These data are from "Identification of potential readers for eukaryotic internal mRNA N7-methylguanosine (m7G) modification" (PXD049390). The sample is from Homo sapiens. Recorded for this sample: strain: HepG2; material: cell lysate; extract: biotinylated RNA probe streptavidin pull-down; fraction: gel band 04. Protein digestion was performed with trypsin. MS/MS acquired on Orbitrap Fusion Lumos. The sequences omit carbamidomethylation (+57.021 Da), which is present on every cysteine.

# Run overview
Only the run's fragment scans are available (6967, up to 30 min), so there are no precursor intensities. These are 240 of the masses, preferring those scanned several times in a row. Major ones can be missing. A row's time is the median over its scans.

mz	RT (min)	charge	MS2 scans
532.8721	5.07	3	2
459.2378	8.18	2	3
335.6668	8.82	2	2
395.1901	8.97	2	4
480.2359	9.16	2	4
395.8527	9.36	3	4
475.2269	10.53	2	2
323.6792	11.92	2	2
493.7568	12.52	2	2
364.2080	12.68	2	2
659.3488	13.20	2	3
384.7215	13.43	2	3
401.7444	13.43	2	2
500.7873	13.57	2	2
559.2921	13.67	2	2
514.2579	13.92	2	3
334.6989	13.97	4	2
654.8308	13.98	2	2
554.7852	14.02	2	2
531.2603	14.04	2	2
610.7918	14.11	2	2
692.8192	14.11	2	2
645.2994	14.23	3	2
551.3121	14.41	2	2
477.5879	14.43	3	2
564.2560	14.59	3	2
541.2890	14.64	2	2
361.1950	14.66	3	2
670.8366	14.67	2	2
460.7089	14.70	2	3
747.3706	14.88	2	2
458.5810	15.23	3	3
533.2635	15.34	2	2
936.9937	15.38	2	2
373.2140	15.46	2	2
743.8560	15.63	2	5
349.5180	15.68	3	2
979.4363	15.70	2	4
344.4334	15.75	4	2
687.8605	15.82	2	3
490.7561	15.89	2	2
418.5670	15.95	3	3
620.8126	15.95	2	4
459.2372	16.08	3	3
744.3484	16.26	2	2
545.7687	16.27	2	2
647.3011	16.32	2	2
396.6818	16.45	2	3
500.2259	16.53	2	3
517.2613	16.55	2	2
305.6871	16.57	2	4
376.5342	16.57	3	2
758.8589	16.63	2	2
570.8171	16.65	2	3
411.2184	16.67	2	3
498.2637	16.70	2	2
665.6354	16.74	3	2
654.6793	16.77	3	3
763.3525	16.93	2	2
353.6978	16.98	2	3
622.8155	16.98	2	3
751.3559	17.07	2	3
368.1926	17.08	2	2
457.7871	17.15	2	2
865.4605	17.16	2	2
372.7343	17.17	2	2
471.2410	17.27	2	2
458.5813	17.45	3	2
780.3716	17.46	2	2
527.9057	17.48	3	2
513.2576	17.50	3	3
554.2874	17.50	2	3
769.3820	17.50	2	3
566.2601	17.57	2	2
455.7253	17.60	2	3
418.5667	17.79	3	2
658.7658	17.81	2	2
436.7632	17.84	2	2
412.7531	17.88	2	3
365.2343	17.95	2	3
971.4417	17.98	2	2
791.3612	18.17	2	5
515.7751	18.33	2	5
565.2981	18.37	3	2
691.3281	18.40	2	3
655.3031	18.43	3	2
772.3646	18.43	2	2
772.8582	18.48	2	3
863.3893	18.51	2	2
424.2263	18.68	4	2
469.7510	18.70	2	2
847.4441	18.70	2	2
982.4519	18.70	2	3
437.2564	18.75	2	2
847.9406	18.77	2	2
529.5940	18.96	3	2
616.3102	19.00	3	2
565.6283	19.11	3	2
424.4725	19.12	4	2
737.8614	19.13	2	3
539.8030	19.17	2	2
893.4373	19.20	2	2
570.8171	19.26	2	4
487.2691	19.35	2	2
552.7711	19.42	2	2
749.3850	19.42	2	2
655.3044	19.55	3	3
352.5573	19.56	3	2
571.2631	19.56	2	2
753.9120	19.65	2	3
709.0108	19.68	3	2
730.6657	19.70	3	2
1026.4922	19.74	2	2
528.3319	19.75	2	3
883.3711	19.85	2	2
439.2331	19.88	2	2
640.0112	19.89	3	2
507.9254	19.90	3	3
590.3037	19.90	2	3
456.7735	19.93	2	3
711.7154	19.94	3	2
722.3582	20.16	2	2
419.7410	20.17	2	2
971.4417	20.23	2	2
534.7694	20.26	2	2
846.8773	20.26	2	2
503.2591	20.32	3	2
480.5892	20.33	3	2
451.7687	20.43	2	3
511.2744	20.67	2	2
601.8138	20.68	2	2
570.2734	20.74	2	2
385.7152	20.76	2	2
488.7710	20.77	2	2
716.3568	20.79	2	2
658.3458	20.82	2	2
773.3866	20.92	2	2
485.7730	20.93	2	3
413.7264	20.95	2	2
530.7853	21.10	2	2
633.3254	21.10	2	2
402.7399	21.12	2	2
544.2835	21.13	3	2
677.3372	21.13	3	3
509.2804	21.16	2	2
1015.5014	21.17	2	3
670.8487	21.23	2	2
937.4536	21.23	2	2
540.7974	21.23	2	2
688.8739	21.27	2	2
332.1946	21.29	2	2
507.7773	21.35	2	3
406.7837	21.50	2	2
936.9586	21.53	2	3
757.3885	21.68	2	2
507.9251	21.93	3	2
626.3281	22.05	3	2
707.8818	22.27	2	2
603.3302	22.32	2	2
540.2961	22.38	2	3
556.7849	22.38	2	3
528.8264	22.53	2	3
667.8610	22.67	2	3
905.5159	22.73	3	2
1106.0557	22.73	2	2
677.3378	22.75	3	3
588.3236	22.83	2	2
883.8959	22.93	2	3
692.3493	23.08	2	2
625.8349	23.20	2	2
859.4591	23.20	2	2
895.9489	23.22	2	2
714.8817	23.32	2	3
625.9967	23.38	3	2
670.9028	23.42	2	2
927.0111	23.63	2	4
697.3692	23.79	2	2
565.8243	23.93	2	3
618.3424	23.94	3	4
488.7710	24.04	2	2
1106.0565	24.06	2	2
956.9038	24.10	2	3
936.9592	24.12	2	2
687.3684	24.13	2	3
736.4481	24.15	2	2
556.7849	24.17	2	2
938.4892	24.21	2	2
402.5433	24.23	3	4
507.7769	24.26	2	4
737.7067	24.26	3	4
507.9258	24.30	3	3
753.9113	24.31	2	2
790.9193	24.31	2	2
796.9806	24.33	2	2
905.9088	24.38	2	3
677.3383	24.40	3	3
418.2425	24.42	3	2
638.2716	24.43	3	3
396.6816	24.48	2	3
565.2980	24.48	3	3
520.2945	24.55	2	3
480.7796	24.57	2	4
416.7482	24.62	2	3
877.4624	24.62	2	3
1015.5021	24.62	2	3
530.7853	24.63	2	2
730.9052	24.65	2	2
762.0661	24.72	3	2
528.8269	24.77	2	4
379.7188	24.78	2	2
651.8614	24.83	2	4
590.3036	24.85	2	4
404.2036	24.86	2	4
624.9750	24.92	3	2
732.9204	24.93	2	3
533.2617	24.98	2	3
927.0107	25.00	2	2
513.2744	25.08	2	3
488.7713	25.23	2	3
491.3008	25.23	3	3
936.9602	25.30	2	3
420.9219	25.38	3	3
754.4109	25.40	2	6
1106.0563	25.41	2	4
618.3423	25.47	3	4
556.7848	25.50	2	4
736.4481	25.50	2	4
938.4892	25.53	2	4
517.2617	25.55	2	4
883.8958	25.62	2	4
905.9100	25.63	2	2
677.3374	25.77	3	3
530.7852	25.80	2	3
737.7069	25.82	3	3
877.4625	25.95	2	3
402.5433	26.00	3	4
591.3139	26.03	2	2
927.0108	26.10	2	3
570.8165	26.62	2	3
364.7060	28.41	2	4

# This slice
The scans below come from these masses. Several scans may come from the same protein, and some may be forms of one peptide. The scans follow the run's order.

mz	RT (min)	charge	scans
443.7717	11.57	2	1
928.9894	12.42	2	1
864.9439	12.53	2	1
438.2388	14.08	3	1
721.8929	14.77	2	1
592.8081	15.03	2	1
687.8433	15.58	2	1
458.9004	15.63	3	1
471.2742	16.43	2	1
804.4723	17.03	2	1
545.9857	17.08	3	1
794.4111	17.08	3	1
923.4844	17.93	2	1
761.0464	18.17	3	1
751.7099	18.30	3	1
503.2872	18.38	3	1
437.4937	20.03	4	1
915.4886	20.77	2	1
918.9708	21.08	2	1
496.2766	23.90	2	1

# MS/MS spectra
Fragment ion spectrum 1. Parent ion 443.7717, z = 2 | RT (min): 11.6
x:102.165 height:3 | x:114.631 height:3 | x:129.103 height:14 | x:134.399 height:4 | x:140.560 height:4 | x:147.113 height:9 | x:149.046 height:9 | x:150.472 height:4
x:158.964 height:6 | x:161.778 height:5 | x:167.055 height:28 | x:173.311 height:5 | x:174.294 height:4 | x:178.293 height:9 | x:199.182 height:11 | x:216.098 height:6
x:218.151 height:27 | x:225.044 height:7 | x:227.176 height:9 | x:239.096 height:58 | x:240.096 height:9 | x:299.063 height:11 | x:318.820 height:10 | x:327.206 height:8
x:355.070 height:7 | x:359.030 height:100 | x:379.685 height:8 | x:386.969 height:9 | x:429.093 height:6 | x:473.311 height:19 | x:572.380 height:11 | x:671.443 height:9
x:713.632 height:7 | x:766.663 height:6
Peak annotations: 147.11 is y1+ +K; 473.31 is y4+ +PTK; 572.38 is y5+ +V; 671.44 is y6+ +V; 216.10 is b2+ +NT; 129.10 is y1-H2O+
Possible sequences:
  NTVVPTKK	good, 85%
  none of these	speculative, 15%
Protein: Endoplasmic reticulum chaperone BiP (HSPA5, P11021)

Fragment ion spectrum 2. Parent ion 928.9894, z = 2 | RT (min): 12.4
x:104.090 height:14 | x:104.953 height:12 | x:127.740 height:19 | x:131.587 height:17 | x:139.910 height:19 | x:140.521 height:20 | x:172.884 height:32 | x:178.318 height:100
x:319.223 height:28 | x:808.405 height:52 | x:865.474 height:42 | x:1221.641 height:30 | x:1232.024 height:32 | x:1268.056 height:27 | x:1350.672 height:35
Peak annotations: 865.47 is y8+; 1221.64 is y12+; 1350.67 is y13+ +E; 808.41 is b7+
Possible sequences:
  KIHQEGDALPGHSKPSR	good, 90%
Protein: Lysine-rich nucleolar protein 1 (KNOP1, Q1ED39)

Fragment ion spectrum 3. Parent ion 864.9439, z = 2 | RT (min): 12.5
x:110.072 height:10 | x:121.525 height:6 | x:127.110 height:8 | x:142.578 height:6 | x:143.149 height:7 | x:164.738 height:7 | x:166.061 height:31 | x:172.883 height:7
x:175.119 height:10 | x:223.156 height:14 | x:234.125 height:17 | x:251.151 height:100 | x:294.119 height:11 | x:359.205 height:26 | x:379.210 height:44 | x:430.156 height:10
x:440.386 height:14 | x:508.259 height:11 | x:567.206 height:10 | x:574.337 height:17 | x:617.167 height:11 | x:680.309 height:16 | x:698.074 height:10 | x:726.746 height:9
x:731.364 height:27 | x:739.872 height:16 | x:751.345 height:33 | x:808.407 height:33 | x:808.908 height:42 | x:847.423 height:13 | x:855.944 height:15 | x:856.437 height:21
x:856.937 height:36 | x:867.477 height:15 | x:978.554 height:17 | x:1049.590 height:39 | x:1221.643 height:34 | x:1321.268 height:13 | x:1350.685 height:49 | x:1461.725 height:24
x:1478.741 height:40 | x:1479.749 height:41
Relative to scan 2, this peptide measures about 128.09 Da lighter. Shared peaks include that scan's y12+ and y13+. Moved by the same mass: scan 2's b7+ to 680.31 (b6+ here).
Peak annotations: 175.12 is y1+ +R; 359.21 is y3+ +PS; 574.34 is y5+ +SK; 978.55 is y9+; 1049.59 is y10+ +A; 1221.64 is y12+ +GD; 1350.69 is y13+ +E; 1478.74 is y14+ +Q; 739.87 is y14++; 808.41 is y15++ +H; 251.15 is b2+ +IH; 379.21 is b3+ +Q; 508.26 is b4+ +E; 680.31 is b6+ +GD; 751.35 is b7+ +A; 1461.73 is y14-NH3+; 731.36 is y14-NH3++; 223.16 is a2+; 855.94 is precursor-H2O++; 856.44 is precursor-NH3++; 430.16 is QEGD internal; 110.07 is imm. H; 808.91 is y15++ 13C; 856.94 is precursor-NH3++ 13C; 1479.75 is y14+ 13C
Possible sequences:
  IHQEGDALPGHSKPSR	firm, 99%
Protein: Lysine-rich nucleolar protein 1 (KNOP1, Q1ED39)

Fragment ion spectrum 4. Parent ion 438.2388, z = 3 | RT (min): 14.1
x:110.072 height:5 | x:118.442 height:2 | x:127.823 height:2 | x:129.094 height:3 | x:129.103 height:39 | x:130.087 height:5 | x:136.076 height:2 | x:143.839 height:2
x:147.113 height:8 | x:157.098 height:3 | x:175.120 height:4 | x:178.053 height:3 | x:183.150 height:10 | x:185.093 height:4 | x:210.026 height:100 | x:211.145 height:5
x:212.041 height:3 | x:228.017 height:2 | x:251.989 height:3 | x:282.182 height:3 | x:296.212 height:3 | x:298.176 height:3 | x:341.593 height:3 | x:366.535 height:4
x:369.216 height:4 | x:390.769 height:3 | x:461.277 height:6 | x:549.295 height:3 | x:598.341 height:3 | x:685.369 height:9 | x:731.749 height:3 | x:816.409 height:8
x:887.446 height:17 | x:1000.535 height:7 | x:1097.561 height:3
Peak annotations: 147.11 is y1+ +K; 461.28 is y5+; 598.34 is y6+ +H; 685.37 is y7+ +S; 816.41 is y8+ +M; 887.45 is y9+ +A; 1000.54 is y10+ +L; 549.30 is y11++ +P; 366.54 is y11+++; 157.10 is b3++ +KSP; 129.10 is y1-H2O+; 130.09 is y1-NH3+; 282.18 is PLA internal; 298.18 is SPL internal; 369.22 is SPLA internal; 110.07 is imm. H
Possible sequences:
  KSPLAMSHASGVK	firm, 99%
Protein: Lysine-rich nucleolar protein 1 (KNOP1, Q1ED39)

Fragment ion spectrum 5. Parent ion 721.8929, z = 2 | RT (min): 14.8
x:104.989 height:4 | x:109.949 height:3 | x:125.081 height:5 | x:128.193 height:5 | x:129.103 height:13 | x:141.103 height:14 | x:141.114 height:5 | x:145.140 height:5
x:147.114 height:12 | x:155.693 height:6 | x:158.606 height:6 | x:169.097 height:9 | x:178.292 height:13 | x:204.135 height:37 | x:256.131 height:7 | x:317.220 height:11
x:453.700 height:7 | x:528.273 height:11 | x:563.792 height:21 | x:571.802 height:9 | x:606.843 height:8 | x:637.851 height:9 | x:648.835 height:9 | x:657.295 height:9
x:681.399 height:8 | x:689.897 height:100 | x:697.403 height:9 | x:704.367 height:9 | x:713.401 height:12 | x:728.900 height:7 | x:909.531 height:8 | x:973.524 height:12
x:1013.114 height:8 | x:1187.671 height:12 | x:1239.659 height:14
Peak annotations: 147.11 is y1+ +K; 204.14 is y2+ +G; 317.22 is y3+ +L; 973.52 is y9+; 1187.67 is y11+ +TI; 637.85 is y12++ +S; 169.10 is b2+ +PA; 256.13 is b3+ +S; 697.40 is b7+; 528.27 is b10++ +PNM[Oxidation]; 563.79 is b11++ +A; 1239.66 is b12+ +L; 129.10 is y1-H2O+; 909.53 is y9-CH4SO+; 141.10 is a2+; 689.90 is precursor-CH4SO++
Possible sequences:
  PASTIARPNM[Oxidation]ALGK	firm, 99%
Protein: Lysine-rich nucleolar protein 1 (KNOP1, Q1ED39)

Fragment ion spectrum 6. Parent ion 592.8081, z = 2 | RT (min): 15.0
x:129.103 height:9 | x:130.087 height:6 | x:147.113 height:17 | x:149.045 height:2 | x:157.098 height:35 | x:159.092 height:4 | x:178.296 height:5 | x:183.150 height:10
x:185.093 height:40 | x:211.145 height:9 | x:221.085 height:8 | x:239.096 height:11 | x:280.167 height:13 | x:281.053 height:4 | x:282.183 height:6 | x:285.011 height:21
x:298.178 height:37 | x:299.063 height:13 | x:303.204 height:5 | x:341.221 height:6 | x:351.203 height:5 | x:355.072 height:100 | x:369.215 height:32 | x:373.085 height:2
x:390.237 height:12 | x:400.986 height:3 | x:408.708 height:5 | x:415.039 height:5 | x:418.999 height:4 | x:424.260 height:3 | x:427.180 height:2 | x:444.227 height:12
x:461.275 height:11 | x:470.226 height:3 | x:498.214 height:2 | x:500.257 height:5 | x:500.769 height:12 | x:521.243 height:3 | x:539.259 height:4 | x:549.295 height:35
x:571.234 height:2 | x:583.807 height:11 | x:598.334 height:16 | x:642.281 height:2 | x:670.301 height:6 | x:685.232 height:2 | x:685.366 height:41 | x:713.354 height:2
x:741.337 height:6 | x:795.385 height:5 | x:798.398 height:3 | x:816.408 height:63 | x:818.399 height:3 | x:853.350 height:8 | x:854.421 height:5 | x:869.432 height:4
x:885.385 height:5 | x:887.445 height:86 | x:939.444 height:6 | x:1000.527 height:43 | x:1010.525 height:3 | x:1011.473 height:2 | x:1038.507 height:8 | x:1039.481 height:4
Relative to scan 4, this peptide measures about 128.09 Da lighter. Shared peaks include that scan's y1+, y5+, y6+, y7+, y8+, y9+, y10+ and y11++.
Peak annotations: 147.11 is y1+ +K; 303.20 is y3+ +GV; 390.24 is y4+ +S; 461.28 is y5+ +A; 598.33 is y6+ +H; 685.37 is y7+ +S; 816.41 is y8+ +M; 408.71 is y8++; 887.45 is y9+ +A; 444.23 is y9++; 1000.53 is y10+ +L; 500.77 is y10++; 549.30 is y11++ +P; 185.09 is b2+ +SP; 298.18 is b3+ +L; 369.22 is b4+ +A; 500.26 is b5+ +M; 795.39 is b8+ +SHA; 939.44 is b10+ +SG; 470.23 is b10++; 1038.51 is b11+ +V; 129.10 is y1-H2O+; 130.09 is y1-NH3+; 798.40 is y8-H2O+; 869.43 is y9-H2O+; 280.17 is b3-H2O+; 351.20 is b4-H2O+; 157.10 is a2+; 341.22 is a4+; 583.81 is precursor-H2O++; 183.15 is PL-CO internal; 211.15 is PL internal; 282.18 is PLA internal; 427.18 is AMSH internal
Possible sequences:
  SPLAMSHASGVK	firm, 99%
Protein: Lysine-rich nucleolar protein 1 (KNOP1, Q1ED39)

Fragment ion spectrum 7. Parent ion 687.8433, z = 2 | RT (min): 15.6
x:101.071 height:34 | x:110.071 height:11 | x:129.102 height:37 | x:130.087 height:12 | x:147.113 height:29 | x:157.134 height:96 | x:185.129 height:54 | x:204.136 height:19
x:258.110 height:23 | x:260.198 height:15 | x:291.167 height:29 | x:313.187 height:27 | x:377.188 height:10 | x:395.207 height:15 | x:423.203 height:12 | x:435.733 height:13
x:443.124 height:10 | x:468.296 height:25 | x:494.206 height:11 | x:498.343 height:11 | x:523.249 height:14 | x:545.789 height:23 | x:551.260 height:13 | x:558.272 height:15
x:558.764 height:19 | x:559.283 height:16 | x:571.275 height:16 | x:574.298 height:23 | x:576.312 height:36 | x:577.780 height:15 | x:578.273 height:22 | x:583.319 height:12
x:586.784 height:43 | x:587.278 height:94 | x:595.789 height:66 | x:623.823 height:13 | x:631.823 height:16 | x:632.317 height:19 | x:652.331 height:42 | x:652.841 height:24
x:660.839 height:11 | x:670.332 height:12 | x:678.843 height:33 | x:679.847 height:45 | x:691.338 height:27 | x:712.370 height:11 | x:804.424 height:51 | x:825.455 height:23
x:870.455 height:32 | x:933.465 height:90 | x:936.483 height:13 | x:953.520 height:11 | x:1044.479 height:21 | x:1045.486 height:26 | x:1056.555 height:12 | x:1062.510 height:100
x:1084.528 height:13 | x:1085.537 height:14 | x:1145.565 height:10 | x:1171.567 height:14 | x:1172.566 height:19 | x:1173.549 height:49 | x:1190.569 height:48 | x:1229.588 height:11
Peak annotations: 147.11 is y1+ +K; 204.14 is y2+ +G; 291.17 is y3+ +S; 576.31 is y5+ +RE; 691.34 is y6+ +D; 804.42 is y7+ +I; 933.47 is y8+ +E; 1062.51 is y9+ +E; 1190.57 is y10+ +Q; 595.79 is y10++; 652.33 is y11++ +L; 185.13 is b2+ +AL; 313.19 is b3+ +Q; 571.28 is b5+ +EE; 1084.53 is b9+; 1171.57 is b10+ +S; 129.10 is y1-H2O+; 130.09 is y1-NH3+; 559.28 is y5-NH3+; 1045.49 is y9-NH3+; 523.25 is y9-NH3++; 1172.57 is y10-H2O+; 1173.55 is y10-NH3+; 586.78 is y10-H2O++; 587.28 is y10-NH3++; 577.78 is b10-NH3++; 157.13 is a2+; 678.84 is precursor-H2O++; 258.11 is QE internal; 101.07 is imm. Q; 1085.54 is b9+ 13C
Possible sequences:
  ALQEEIDRESGK	firm, 99%
Protein: Lysine-rich nucleolar protein 1 (KNOP1, Q1ED39)

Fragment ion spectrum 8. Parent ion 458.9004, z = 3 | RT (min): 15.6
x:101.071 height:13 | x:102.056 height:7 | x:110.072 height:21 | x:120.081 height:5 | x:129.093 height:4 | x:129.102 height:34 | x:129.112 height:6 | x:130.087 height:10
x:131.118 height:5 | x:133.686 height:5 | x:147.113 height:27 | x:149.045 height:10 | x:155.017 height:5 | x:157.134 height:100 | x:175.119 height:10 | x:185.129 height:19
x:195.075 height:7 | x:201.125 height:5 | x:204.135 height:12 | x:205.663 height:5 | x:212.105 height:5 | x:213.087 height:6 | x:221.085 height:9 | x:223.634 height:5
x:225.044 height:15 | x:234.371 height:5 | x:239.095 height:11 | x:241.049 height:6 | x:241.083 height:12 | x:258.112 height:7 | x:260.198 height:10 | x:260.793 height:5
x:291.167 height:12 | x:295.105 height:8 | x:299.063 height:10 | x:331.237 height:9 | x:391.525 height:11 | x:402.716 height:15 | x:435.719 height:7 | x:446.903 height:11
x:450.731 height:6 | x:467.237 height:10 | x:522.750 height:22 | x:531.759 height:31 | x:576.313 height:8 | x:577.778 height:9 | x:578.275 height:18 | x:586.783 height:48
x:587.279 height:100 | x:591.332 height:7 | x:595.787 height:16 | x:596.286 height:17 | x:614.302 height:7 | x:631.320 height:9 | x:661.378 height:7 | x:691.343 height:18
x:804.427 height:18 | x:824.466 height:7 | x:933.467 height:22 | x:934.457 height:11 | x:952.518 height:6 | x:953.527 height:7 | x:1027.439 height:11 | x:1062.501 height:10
The same neutral mass as scan 7, in a different charge state and at about the same time. Recurring here: scan 7's y2+, y3+, y5+, y6+, y7+, y8+, y9+ and y10++.
Peak annotations: 147.11 is y1+ +K; 204.14 is y2+ +G; 291.17 is y3+ +S; 576.31 is y5+ +RE; 691.34 is y6+ +D; 804.43 is y7+ +I; 402.72 is y7++; 933.47 is y8+ +E; 467.24 is y8++; 1062.50 is y9+ +E; 531.76 is y9++; 595.79 is y10++ +Q; 185.13 is b2+ +AL; 129.10 is y1-H2O+; 130.09 is y1-NH3+; 522.75 is y9-H2O++; 586.78 is y10-H2O++; 587.28 is y10-NH3++; 577.78 is b10-NH3++; 157.13 is a2+; 101.07 is imm. Q; 102.06 is imm. E; 596.29 is y10++ 13C
Possible sequences:
  ALQEEIDRESGK	firm, 99%
Protein: Lysine-rich nucleolar protein 1 (KNOP1, Q1ED39)

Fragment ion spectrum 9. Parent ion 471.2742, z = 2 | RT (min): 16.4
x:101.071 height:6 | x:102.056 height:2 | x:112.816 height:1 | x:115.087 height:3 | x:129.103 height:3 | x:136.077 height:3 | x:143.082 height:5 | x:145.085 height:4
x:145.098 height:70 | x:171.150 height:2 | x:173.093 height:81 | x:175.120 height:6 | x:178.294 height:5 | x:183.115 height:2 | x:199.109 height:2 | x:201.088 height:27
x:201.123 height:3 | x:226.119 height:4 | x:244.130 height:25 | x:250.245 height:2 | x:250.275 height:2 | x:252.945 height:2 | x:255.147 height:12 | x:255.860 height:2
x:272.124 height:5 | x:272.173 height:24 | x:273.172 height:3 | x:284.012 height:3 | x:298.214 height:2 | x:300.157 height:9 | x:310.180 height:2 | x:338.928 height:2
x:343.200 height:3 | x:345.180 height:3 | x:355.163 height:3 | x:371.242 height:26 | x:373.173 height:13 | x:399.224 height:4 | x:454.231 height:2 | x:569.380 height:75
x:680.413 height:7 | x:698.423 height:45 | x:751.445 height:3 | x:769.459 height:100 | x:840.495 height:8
Peak annotations: 175.12 is y1+ +R; 769.46 is y7+; 840.50 is y8+ +A; 173.09 is b2+ +TA; 751.45 is y7-H2O+; 145.10 is a2+; 199.11 is TP internal
Possible sequences:
  TAPSTPVIR	good, 85%
  none of these	speculative, 15%
Protein: Cardiomyopathy-associated protein 5 (CMYA5, Q8N3K9)

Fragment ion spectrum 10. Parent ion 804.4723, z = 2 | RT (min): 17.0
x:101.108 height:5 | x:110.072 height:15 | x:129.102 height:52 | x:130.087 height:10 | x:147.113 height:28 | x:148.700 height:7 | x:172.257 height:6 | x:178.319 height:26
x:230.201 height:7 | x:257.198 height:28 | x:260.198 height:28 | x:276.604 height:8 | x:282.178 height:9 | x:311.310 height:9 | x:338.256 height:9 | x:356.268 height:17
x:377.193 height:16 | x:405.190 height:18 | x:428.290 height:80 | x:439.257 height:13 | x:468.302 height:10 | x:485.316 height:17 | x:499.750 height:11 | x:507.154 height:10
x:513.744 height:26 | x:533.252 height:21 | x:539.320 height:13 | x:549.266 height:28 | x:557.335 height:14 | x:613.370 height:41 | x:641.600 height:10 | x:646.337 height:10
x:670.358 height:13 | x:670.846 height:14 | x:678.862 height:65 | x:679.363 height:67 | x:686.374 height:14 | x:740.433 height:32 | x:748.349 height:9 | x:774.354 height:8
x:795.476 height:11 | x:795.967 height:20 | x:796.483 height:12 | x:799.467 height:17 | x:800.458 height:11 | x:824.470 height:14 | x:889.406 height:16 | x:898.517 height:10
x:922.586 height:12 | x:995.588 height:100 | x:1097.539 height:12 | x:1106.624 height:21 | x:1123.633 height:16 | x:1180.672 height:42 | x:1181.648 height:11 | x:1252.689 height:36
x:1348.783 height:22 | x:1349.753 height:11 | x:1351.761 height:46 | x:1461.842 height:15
Peak annotations: 147.11 is y1+ +K; 260.20 is y2+ +L; 428.29 is y4+ +PA; 557.34 is y5+ +E; 686.37 is y6+ +E; 799.47 is y7+ +I; 898.52 is y8+ +V; 995.59 is y9+ +P; 1123.63 is y10+ +Q; 1252.69 is y11+ +E; 1351.76 is y12+ +V; 740.43 is y13++ +K; 257.20 is b2+ +KK; 356.27 is b3+ +V; 485.32 is b4+ +E; 613.37 is b5+ +Q; 922.59 is b8+ +PVI; 1180.67 is b10+ +EE; 1348.78 is b12+ +PA; 1461.84 is b13+ +L; 129.10 is y1-H2O+; 130.09 is y1-NH3+; 539.32 is y5-H2O+; 1106.62 is y10-NH3+; 338.26 is b3-H2O+; 101.11 is a1+; 795.48 is precursor-H2O++; 795.97 is precursor-NH3++; 439.26 is PVIE internal
Possible sequences:
  KKVEQPVIEEPALK	firm, 99%
Protein: Lysine-rich nucleolar protein 1 (KNOP1, Q1ED39)

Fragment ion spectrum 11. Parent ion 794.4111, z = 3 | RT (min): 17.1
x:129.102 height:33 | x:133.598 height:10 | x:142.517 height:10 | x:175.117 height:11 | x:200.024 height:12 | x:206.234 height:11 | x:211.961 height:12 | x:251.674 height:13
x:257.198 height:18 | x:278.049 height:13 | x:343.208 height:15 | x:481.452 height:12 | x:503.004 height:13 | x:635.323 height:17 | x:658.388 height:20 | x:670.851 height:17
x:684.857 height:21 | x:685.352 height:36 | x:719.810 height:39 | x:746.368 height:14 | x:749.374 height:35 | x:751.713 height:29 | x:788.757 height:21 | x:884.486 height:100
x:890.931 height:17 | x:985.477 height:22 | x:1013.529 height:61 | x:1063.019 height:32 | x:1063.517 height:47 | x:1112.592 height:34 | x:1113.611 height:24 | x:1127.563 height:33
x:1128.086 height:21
Peak annotations: 175.12 is y1+ +R; 343.21 is y3+ +PA; 658.39 is y6+ +TTL; 884.49 is y8+ +PE; 1013.53 is y9+ +E; 1112.59 is y10+ +V; 890.93 is y15++; 1063.02 is y19++; 751.71 is y20+++ +K; 257.20 is b2+ +KK; 129.10 is b2++; 635.32 is b11++; 684.86 is b12++ +V; 749.37 is b13++ +E; 1063.52 is y19++ 13C
Possible sequences:
  KKGVSTLCEEHVEPETTLPAR	good, 90%
Protein: Lysine-rich nucleolar protein 1 (KNOP1, Q1ED39)

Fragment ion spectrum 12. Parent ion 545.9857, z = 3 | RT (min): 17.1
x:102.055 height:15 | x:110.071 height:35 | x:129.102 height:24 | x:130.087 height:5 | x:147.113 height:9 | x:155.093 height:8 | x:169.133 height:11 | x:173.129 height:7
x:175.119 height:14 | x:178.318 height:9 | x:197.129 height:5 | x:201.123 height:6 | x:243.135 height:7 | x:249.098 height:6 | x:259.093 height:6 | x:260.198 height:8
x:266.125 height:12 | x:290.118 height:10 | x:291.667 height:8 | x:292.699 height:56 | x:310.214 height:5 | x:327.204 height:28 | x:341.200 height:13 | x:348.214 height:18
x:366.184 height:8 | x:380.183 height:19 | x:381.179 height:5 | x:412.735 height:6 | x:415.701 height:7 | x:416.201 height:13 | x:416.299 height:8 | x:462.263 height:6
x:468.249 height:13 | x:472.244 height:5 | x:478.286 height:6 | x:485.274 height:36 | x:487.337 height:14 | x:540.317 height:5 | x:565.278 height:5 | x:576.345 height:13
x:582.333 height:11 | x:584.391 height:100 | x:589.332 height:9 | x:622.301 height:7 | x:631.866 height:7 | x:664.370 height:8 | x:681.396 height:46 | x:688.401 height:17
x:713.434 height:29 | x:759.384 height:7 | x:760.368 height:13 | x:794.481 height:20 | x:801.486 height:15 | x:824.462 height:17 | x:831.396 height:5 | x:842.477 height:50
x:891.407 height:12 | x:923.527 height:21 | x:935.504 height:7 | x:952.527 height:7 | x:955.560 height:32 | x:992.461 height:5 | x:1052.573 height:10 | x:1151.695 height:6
Peak annotations: 175.12 is y1+ +R; 416.30 is y3+ +LK; 487.34 is y4+ +A; 584.39 is y5+ +P; 292.70 is y5++; 713.43 is y6+ +E; 842.48 is y7+ +E; 955.56 is y8+ +I; 478.29 is y8++; 576.35 is y10++ +PV; 485.27 is b4+; 582.33 is b5+ +P; 291.67 is b5++; 681.40 is b6+ +V; 341.20 is b6++; 794.48 is b7+ +I; 923.53 is b8+ +E; 462.26 is b8++; 1052.57 is b9+ +E; 348.21 is y6-H2O++; 824.46 is y7-H2O+; 412.74 is y7-H2O++; 631.87 is y11-NH3++; 468.25 is b4-NH3+; 664.37 is b6-NH3+; 540.32 is precursor-NH3+++; 169.13 is PV-CO internal; 197.13 is PV internal; 243.14 is IE internal; 259.09 is EE internal; 310.21 is PVI internal; 102.06 is imm. E
Possible sequences:
  KVEQPVIEEPALKR	firm, 99%
Protein: Lysine-rich nucleolar protein 1 (KNOP1, Q1ED39)
Probably mixed in: AAM[Oxidation]IVNQLSK [z=2] - 147.11 is y1+; 290.12 is b3+; 589.33 is y5+; 688.40 is y6+; 801.49 is y7+

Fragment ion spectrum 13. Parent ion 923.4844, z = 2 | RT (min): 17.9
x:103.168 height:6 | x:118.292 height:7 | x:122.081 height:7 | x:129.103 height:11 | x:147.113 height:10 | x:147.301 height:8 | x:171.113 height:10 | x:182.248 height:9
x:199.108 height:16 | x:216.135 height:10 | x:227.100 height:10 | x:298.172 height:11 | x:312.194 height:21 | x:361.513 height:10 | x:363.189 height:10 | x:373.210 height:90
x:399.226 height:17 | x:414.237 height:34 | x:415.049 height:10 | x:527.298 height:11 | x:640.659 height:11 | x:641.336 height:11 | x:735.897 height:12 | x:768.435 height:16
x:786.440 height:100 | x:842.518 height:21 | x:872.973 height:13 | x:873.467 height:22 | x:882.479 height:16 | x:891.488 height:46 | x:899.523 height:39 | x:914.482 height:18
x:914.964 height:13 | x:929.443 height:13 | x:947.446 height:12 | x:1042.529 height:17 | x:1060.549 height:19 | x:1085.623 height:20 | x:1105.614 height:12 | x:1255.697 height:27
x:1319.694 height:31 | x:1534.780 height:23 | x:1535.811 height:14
Peak annotations: 147.11 is y1+ +K; 373.21 is y3+ +PE; 786.44 is y7+; 899.52 is y8+ +L; 1085.62 is y10+ +SV; 1319.69 is y12+ +SM[Oxidation]; 1534.78 is y14+ +SQ; 872.97 is y16++ +PL; 199.11 is b2+ +TP; 312.19 is b3+ +L; 399.23 is b4+ +S; 947.45 is b9+; 1060.55 is b10+ +L; 129.10 is y1-H2O+; 768.44 is y7-H2O+; 1255.70 is y12-CH4SO+; 929.44 is b9-H2O+; 1042.53 is b10-H2O+; 171.11 is a2+; 891.49 is precursor-CH4SO++; 914.48 is precursor-H2O++; 914.96 is precursor-NH3++; 216.14 is SK internal; 414.24 is PTSK internal; 873.47 is y16++ 13C
Possible sequences:
  TPLSQSM[Oxidation]SVLPTSKPEK	firm, 99%
Protein: Rab11 family-interacting protein 1 (RAB11FIP1, Q6WKZ4)

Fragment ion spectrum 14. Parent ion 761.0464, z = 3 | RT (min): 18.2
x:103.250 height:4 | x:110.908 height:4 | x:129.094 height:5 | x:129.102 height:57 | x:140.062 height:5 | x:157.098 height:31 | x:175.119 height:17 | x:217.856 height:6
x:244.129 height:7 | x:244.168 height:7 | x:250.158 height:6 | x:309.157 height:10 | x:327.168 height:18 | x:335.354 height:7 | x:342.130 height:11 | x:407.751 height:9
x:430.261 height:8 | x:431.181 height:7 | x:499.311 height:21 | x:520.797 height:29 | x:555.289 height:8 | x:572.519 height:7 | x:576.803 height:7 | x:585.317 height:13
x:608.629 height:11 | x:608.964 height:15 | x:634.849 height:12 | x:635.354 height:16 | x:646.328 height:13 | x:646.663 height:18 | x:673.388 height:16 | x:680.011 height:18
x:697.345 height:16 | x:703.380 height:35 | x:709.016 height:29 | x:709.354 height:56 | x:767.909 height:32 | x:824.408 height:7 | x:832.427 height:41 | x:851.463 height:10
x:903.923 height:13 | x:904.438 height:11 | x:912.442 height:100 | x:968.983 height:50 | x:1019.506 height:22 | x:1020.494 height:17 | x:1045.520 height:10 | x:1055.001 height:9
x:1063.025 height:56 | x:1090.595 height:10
Peak annotations: 175.12 is y1+ +R; 499.31 is y4+ +PAR; 250.16 is y4++; 407.75 is y7++ +TTL; 520.80 is y9++ +PE; 585.32 is y10++ +E; 634.85 is y11++ +V; 703.38 is y12++ +H; 767.91 is y13++ +E; 832.43 is y14++ +E; 912.44 is y15++ +C; 968.98 is y16++ +L; 1019.51 is y17++ +T; 680.01 is y17+++; 1063.03 is y18++ +S; 709.02 is y18+++; 157.10 is b2+ +GV; 244.13 is b3+ +S; 576.80 is y10-NH3++; 903.92 is y15-NH3++; 327.17 is b4-H2O+; 129.10 is a2+; 635.35 is y11++ 13C; 709.35 is y18+++ 13C
Possible sequences:
  GVSTLCEEHVEPETTLPARR	firm, 99%
Protein: Lysine-rich nucleolar protein 1 (KNOP1, Q1ED39)

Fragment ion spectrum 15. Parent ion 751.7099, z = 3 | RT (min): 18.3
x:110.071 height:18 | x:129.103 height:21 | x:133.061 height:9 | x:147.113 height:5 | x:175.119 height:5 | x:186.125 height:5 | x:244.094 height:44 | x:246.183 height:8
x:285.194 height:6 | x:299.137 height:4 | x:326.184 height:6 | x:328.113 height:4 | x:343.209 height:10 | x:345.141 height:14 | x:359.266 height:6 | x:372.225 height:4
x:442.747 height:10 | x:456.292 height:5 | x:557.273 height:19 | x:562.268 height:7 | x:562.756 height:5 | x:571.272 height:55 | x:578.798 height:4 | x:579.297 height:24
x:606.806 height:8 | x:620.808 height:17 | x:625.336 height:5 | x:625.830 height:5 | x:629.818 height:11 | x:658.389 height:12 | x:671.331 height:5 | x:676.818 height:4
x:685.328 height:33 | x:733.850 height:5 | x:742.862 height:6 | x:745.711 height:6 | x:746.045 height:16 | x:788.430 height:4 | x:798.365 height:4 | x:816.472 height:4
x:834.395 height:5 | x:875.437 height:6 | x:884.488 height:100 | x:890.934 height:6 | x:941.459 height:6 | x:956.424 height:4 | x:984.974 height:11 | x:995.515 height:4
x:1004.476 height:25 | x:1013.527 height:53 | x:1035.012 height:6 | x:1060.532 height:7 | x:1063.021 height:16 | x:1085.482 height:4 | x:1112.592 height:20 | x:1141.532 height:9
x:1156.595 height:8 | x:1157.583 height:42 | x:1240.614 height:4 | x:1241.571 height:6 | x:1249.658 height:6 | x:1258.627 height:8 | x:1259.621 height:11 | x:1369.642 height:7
Compared with scan 11, the neutral mass is about 128.10 Da lighter. Recurring here: that scan's y1+, y3+, y6+, y8+, y9+, y10+, y15++ and y19++. Shifted by that mass, divided by the ion's charge: that scan's b11++ to 571.27 (b10++ here), b12++ to 620.81 (b11++ here), b13++ to 685.33 (b12++ here).
Peak annotations: 175.12 is y1+ +R; 343.21 is y3+ +PA; 456.29 is y4+ +L; 658.39 is y6+ +TT; 884.49 is y8+ +PE; 442.75 is y8++; 1013.53 is y9+ +E; 1112.59 is y10+ +V; 1249.66 is y11+ +H; 625.34 is y11++; 834.40 is y14++ +CEE; 890.93 is y15++ +L; 941.46 is y16++ +T; 984.97 is y17++ +S; 1063.02 is y19++ +GV; 186.13 is b2+ +KG; 285.19 is b3+ +V; 372.23 is b4+ +S; 875.44 is b8+; 1004.48 is b9+ +E; 1141.53 is b10+ +H; 571.27 is b10++; 1240.61 is b11+ +V; 620.81 is b11++; 1369.64 is b12+ +E; 685.33 is b12++; 733.85 is b13++ +P; 798.37 is b14++ +E; 326.18 is y3-NH3+; 995.52 is y9-H2O+; 562.27 is b10-H2O++; 562.76 is b10-NH3++; 676.82 is b12-NH3++; 745.71 is precursor-H2O+++; 746.05 is precursor-NH3+++; 110.07 is imm. H
Possible sequences:
  KGVSTLCEEHVEPETTLPAR	firm, 99%
Protein: Lysine-rich nucleolar protein 1 (KNOP1, Q1ED39)

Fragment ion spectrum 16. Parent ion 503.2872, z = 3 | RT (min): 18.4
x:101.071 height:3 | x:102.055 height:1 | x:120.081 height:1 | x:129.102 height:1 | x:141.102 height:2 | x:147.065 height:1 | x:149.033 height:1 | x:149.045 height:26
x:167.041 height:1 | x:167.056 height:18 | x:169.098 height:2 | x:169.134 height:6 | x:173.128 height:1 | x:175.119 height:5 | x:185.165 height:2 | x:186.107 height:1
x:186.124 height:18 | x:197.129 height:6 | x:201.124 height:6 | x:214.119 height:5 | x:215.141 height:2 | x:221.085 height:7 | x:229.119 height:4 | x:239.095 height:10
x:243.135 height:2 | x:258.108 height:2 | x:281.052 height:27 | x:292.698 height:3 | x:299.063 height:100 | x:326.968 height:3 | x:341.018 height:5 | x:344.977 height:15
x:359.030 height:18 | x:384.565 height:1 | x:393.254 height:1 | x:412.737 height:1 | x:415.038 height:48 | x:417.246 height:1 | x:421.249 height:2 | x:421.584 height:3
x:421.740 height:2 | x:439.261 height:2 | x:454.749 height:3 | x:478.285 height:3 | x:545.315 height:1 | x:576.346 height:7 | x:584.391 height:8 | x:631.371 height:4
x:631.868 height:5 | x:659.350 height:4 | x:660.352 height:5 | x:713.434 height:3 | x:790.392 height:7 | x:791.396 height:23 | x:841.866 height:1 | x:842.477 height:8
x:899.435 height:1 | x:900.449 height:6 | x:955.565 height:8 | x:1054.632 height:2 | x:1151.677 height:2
Compared with scan 12, the neutral mass is about 128.10 Da lighter. The peaks in common include scan 12's y1+, y5+, y5++, y6+, y7+, y8+, y8++ and y10++.
Peak annotations: 175.12 is y1+ +R; 584.39 is y5+; 292.70 is y5++; 713.43 is y6+ +E; 842.48 is y7+ +E; 421.74 is y7++; 955.57 is y8+ +I; 478.29 is y8++; 1054.63 is y9+ +V; 1151.68 is y10+ +P; 576.35 is y10++; 384.57 is y10+++; 229.12 is b2+ +VE; 412.74 is y7-H2O++; 631.37 is y11-H2O++; 631.87 is y11-NH3++; 201.12 is a2+; 101.07 is imm. Q; 102.06 is imm. E
Possible sequences:
  VEQPVIEEPALKR	firm, 99%
Protein: Lysine-rich nucleolar protein 1 (KNOP1, Q1ED39)

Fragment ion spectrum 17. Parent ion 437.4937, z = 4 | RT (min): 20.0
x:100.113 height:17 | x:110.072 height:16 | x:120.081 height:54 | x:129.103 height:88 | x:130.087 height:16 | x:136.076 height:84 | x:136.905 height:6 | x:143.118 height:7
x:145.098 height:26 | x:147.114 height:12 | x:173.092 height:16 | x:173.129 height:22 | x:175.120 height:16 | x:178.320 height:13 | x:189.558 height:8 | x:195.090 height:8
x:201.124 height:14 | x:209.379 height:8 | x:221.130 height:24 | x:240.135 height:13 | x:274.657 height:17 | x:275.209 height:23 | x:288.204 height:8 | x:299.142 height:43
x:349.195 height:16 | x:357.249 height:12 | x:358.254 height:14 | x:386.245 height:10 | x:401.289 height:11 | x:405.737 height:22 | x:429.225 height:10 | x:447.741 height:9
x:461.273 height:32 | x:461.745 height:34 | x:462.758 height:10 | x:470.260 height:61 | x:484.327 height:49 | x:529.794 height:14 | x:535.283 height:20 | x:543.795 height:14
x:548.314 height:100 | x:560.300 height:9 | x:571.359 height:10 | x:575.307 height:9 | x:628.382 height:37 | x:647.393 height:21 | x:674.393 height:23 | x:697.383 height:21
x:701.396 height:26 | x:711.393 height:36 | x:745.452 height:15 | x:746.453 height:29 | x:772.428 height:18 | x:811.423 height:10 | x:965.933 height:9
Peak annotations: 147.11 is y1+ +K; 275.21 is y2+ +K; 461.27 is y4+ +GE; 548.31 is y5+ +S; 274.66 is y5++; 697.38 is b6+; 349.20 is b6++; 405.74 is b7++ +L; 470.26 is b8++ +E; 543.80 is b9++ +F; 129.10 is y1-H2O+; 130.09 is y1-NH3+; 386.25 is y3-H2O+; 240.14 is b2-NH3+; 120.08 is b2-H2O++; 461.75 is b8-NH3++; 535.28 is b9-NH3++; 110.07 is imm. H
Possible sequences:
  KQVFGHLEFLSGEKK	firm, 99%
Protein: Lysine-rich nucleolar protein 1 (KNOP1, Q1ED39)

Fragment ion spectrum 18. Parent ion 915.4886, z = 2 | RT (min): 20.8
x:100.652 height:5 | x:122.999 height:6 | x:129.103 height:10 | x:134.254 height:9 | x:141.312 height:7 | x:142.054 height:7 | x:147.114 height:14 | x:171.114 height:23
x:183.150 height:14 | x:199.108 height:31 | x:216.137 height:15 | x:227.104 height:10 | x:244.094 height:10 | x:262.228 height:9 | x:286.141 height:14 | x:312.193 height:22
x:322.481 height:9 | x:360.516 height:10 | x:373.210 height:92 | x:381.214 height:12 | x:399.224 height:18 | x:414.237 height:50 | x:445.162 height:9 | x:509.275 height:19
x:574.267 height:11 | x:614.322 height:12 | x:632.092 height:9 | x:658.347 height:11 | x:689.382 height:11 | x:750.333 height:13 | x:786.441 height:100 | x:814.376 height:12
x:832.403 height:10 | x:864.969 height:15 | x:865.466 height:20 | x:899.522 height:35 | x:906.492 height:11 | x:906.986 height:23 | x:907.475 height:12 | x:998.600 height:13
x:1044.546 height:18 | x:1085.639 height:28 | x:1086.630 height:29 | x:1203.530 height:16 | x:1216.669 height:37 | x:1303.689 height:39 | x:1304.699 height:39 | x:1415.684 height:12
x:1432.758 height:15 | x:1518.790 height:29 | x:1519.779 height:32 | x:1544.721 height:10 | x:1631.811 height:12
Relative to scan 13, this peptide measures about 15.99 Da lighter. The peaks in common include that scan's b2+, b3+, b4+, y1+, y3+, y7+, y8+ and y10+. Shifted by that mass, divided by the ion's charge: that scan's b10+ to 1044.55, y12+ to 1303.69, y14+ to 1518.79, y16++ to 864.97.
Peak annotations: 147.11 is y1+ +K; 373.21 is y3+ +PE; 689.38 is y6+ +TSK; 786.44 is y7+ +P; 899.52 is y8+ +L; 998.60 is y9+ +V; 1085.64 is y10+ +S; 1216.67 is y11+ +M; 1303.69 is y12+ +S; 1518.79 is y14+ +SQ; 864.97 is y16++ +PL; 199.11 is b2+ +TP; 312.19 is b3+ +L; 399.22 is b4+ +S; 614.32 is b6+ +QS; 832.40 is b8+ +MS; 1044.55 is b10+ +VL; 129.10 is y1-H2O+; 381.21 is b4-H2O+; 509.28 is b5-H2O+; 814.38 is b8-H2O+; 171.11 is a2+; 906.49 is precursor-H2O++; 906.99 is precursor-NH3++; 216.14 is SK internal; 227.10 is PE internal; 286.14 is PTS internal; 414.24 is PTSK internal; 865.47 is y16++ 13C; 1304.70 is y12+ 13C
Possible sequences:
  TPLSQSMSVLPTSKPEK	firm, 99%
Protein: Rab11 family-interacting protein 1 (RAB11FIP1, Q6WKZ4)

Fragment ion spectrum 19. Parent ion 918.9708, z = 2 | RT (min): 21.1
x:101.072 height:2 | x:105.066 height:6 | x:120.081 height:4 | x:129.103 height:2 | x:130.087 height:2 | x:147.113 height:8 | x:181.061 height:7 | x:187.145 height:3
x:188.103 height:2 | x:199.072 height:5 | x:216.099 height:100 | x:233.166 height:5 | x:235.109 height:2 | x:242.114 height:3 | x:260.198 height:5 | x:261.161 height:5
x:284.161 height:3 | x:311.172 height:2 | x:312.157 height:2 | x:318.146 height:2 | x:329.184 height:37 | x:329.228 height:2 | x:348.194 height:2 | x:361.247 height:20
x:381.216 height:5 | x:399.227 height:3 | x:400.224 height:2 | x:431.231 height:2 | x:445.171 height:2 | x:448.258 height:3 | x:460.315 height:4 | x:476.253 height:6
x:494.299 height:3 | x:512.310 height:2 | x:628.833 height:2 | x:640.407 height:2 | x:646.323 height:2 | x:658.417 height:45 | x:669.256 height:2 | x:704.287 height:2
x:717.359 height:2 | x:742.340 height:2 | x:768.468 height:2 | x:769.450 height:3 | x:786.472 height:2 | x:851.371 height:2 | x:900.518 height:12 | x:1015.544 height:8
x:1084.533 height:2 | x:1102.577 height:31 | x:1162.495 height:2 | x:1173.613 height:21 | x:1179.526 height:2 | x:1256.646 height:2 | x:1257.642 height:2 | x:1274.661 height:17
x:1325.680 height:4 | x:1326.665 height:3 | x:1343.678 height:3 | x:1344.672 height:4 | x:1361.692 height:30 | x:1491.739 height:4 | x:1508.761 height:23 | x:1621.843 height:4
Peak annotations: 147.11 is y1+ +K; 260.20 is y2+ +I; 361.25 is y3+ +T; 460.32 is y4+ +V; 658.42 is y6+ +PT; 786.47 is y7+ +Q; 900.52 is y8+ +N; 1015.54 is y9+ +D; 1102.58 is y10+ +S; 1173.61 is y11+ +A; 1274.66 is y12+ +T; 1361.69 is y13+ +S; 1508.76 is y14+ +F; 1621.84 is y15+ +I; 216.10 is b2+ +SQ; 329.18 is b3+ +I; 476.25 is b4+ +F; 1179.53 is b11+; 129.10 is y1-H2O+; 130.09 is y1-NH3+; 640.41 is y6-H2O+; 768.47 is y7-H2O+; 769.45 is y7-NH3+; 1256.65 is y12-H2O+; 1257.64 is y12-NH3+; 628.83 is y12-H2O++; 1343.68 is y13-H2O+; 1344.67 is y13-NH3+; 1491.74 is y14-NH3+; 199.07 is b2-NH3+; 311.17 is b3-H2O+; 312.16 is b3-NH3+; 646.32 is b6-H2O+; 717.36 is b7-H2O+; 1162.50 is b11-NH3+; 188.10 is a2+; 448.26 is a4+; 233.17 is IF-CO internal; 235.11 is FS internal; 261.16 is IF internal; 348.19 is IFS internal; 399.23 is PTVT internal; 445.17 is SDNQ internal; 512.31 is PTVTI internal; 101.07 is imm. Q; 120.08 is imm. F
Possible sequences:
  SQIFSTASDNQPTVTIK	firm, 99%
Protein: Endoplasmic reticulum chaperone BiP (HSPA5, P11021)

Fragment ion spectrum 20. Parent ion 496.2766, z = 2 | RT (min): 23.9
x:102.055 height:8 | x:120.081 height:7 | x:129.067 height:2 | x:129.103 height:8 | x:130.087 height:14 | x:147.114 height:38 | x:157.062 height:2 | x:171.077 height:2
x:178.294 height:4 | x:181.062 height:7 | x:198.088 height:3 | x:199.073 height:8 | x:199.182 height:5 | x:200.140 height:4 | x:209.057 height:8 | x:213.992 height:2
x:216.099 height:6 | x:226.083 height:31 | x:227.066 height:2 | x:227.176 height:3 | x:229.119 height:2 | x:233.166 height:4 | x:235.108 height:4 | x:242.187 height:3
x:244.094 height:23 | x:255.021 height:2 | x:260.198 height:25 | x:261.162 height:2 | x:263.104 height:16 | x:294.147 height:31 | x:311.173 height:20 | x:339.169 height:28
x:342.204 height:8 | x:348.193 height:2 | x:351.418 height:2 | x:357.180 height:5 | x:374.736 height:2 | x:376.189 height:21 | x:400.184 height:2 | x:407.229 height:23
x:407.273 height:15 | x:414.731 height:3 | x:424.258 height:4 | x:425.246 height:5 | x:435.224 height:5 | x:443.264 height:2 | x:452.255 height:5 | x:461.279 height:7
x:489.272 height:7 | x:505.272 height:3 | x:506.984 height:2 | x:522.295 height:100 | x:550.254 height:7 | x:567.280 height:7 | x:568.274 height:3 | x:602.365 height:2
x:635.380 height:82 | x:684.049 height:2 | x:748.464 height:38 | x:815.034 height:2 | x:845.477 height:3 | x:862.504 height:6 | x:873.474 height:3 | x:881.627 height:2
Peak annotations: 147.11 is y1+ +K; 260.20 is y2+ +I; 522.30 is y4+ +DF; 635.38 is y5+ +L; 748.46 is y6+ +L; 374.74 is y6++; 862.50 is y7+ +N; 244.09 is b2+ +EN; 357.18 is b3+ +L; 129.10 is y1-H2O+; 130.09 is y1-NH3+; 242.19 is y2-H2O+; 505.27 is y4-NH3+; 845.48 is y7-NH3+; 226.08 is b2-H2O+; 227.07 is b2-NH3+; 339.17 is b3-H2O+; 452.26 is b4-H2O+; 567.28 is b5-H2O+; 102.06 is a1+; 216.10 is a2+; 199.18 is LL-CO internal; 227.18 is LL internal; 229.12 is LD internal; 233.17 is FI-CO internal; 235.11 is DF-CO internal; 261.16 is FI internal; 263.10 is DF internal; 342.20 is LLD internal; 376.19 is LDF internal; 489.27 is LLDF internal; 120.08 is imm. F
Possible sequences:
  ENLLDFIK	firm, 99%
Protein: Protein disulfide-isomerase (P4HB, P07237)

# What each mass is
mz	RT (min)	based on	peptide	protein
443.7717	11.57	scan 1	NTVVPTKK	HSPA5
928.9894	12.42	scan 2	KIHQEGDALPGHSKPSR	KNOP1
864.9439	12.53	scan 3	IHQEGDALPGHSKPSR	KNOP1
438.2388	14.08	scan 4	KSPLAMSHASGVK	KNOP1
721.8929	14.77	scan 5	PASTIARPNM[Oxidation]ALGK	KNOP1
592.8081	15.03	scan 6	SPLAMSHASGVK	KNOP1
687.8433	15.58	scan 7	ALQEEIDRESGK	KNOP1
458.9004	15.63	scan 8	ALQEEIDRESGK	KNOP1
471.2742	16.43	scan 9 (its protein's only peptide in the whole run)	TAPSTPVIR	CMYA5 (rests on one peptide)
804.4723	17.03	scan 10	KKVEQPVIEEPALK	KNOP1
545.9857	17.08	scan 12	KVEQPVIEEPALKR	KNOP1
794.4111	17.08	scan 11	KKGVSTLCEEHVEPETTLPAR	KNOP1
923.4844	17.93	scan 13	TPLSQSM[Oxidation]SVLPTSKPEK	RAB11FIP1
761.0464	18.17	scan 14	GVSTLCEEHVEPETTLPARR	KNOP1
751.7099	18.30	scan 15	KGVSTLCEEHVEPETTLPAR	KNOP1
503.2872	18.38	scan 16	VEQPVIEEPALKR	KNOP1
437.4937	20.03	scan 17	KQVFGHLEFLSGEKK	KNOP1
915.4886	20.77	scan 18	TPLSQSMSVLPTSKPEK	RAB11FIP1
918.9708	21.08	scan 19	SQIFSTASDNQPTVTIK	HSPA5
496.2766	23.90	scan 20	ENLLDFIK	P4HB

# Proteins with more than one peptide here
- Scans 1 and 19: 2 peptides of Endoplasmic reticulum chaperone BiP (HSPA5, P11021). These scans cover residues 440-464 of its 654 residues.
- Scans 2, 3, 4, 5, 6, 7, 8, 10, 11, 12, 14, 15, 16 and 17: 13 peptides of Lysine-rich nucleolar protein 1 (KNOP1, Q1ED39). These scans cover residues 71-92, 101-115, 118-130, 217-233, 274-288, 334-345 and 393-406 of its 458 residues.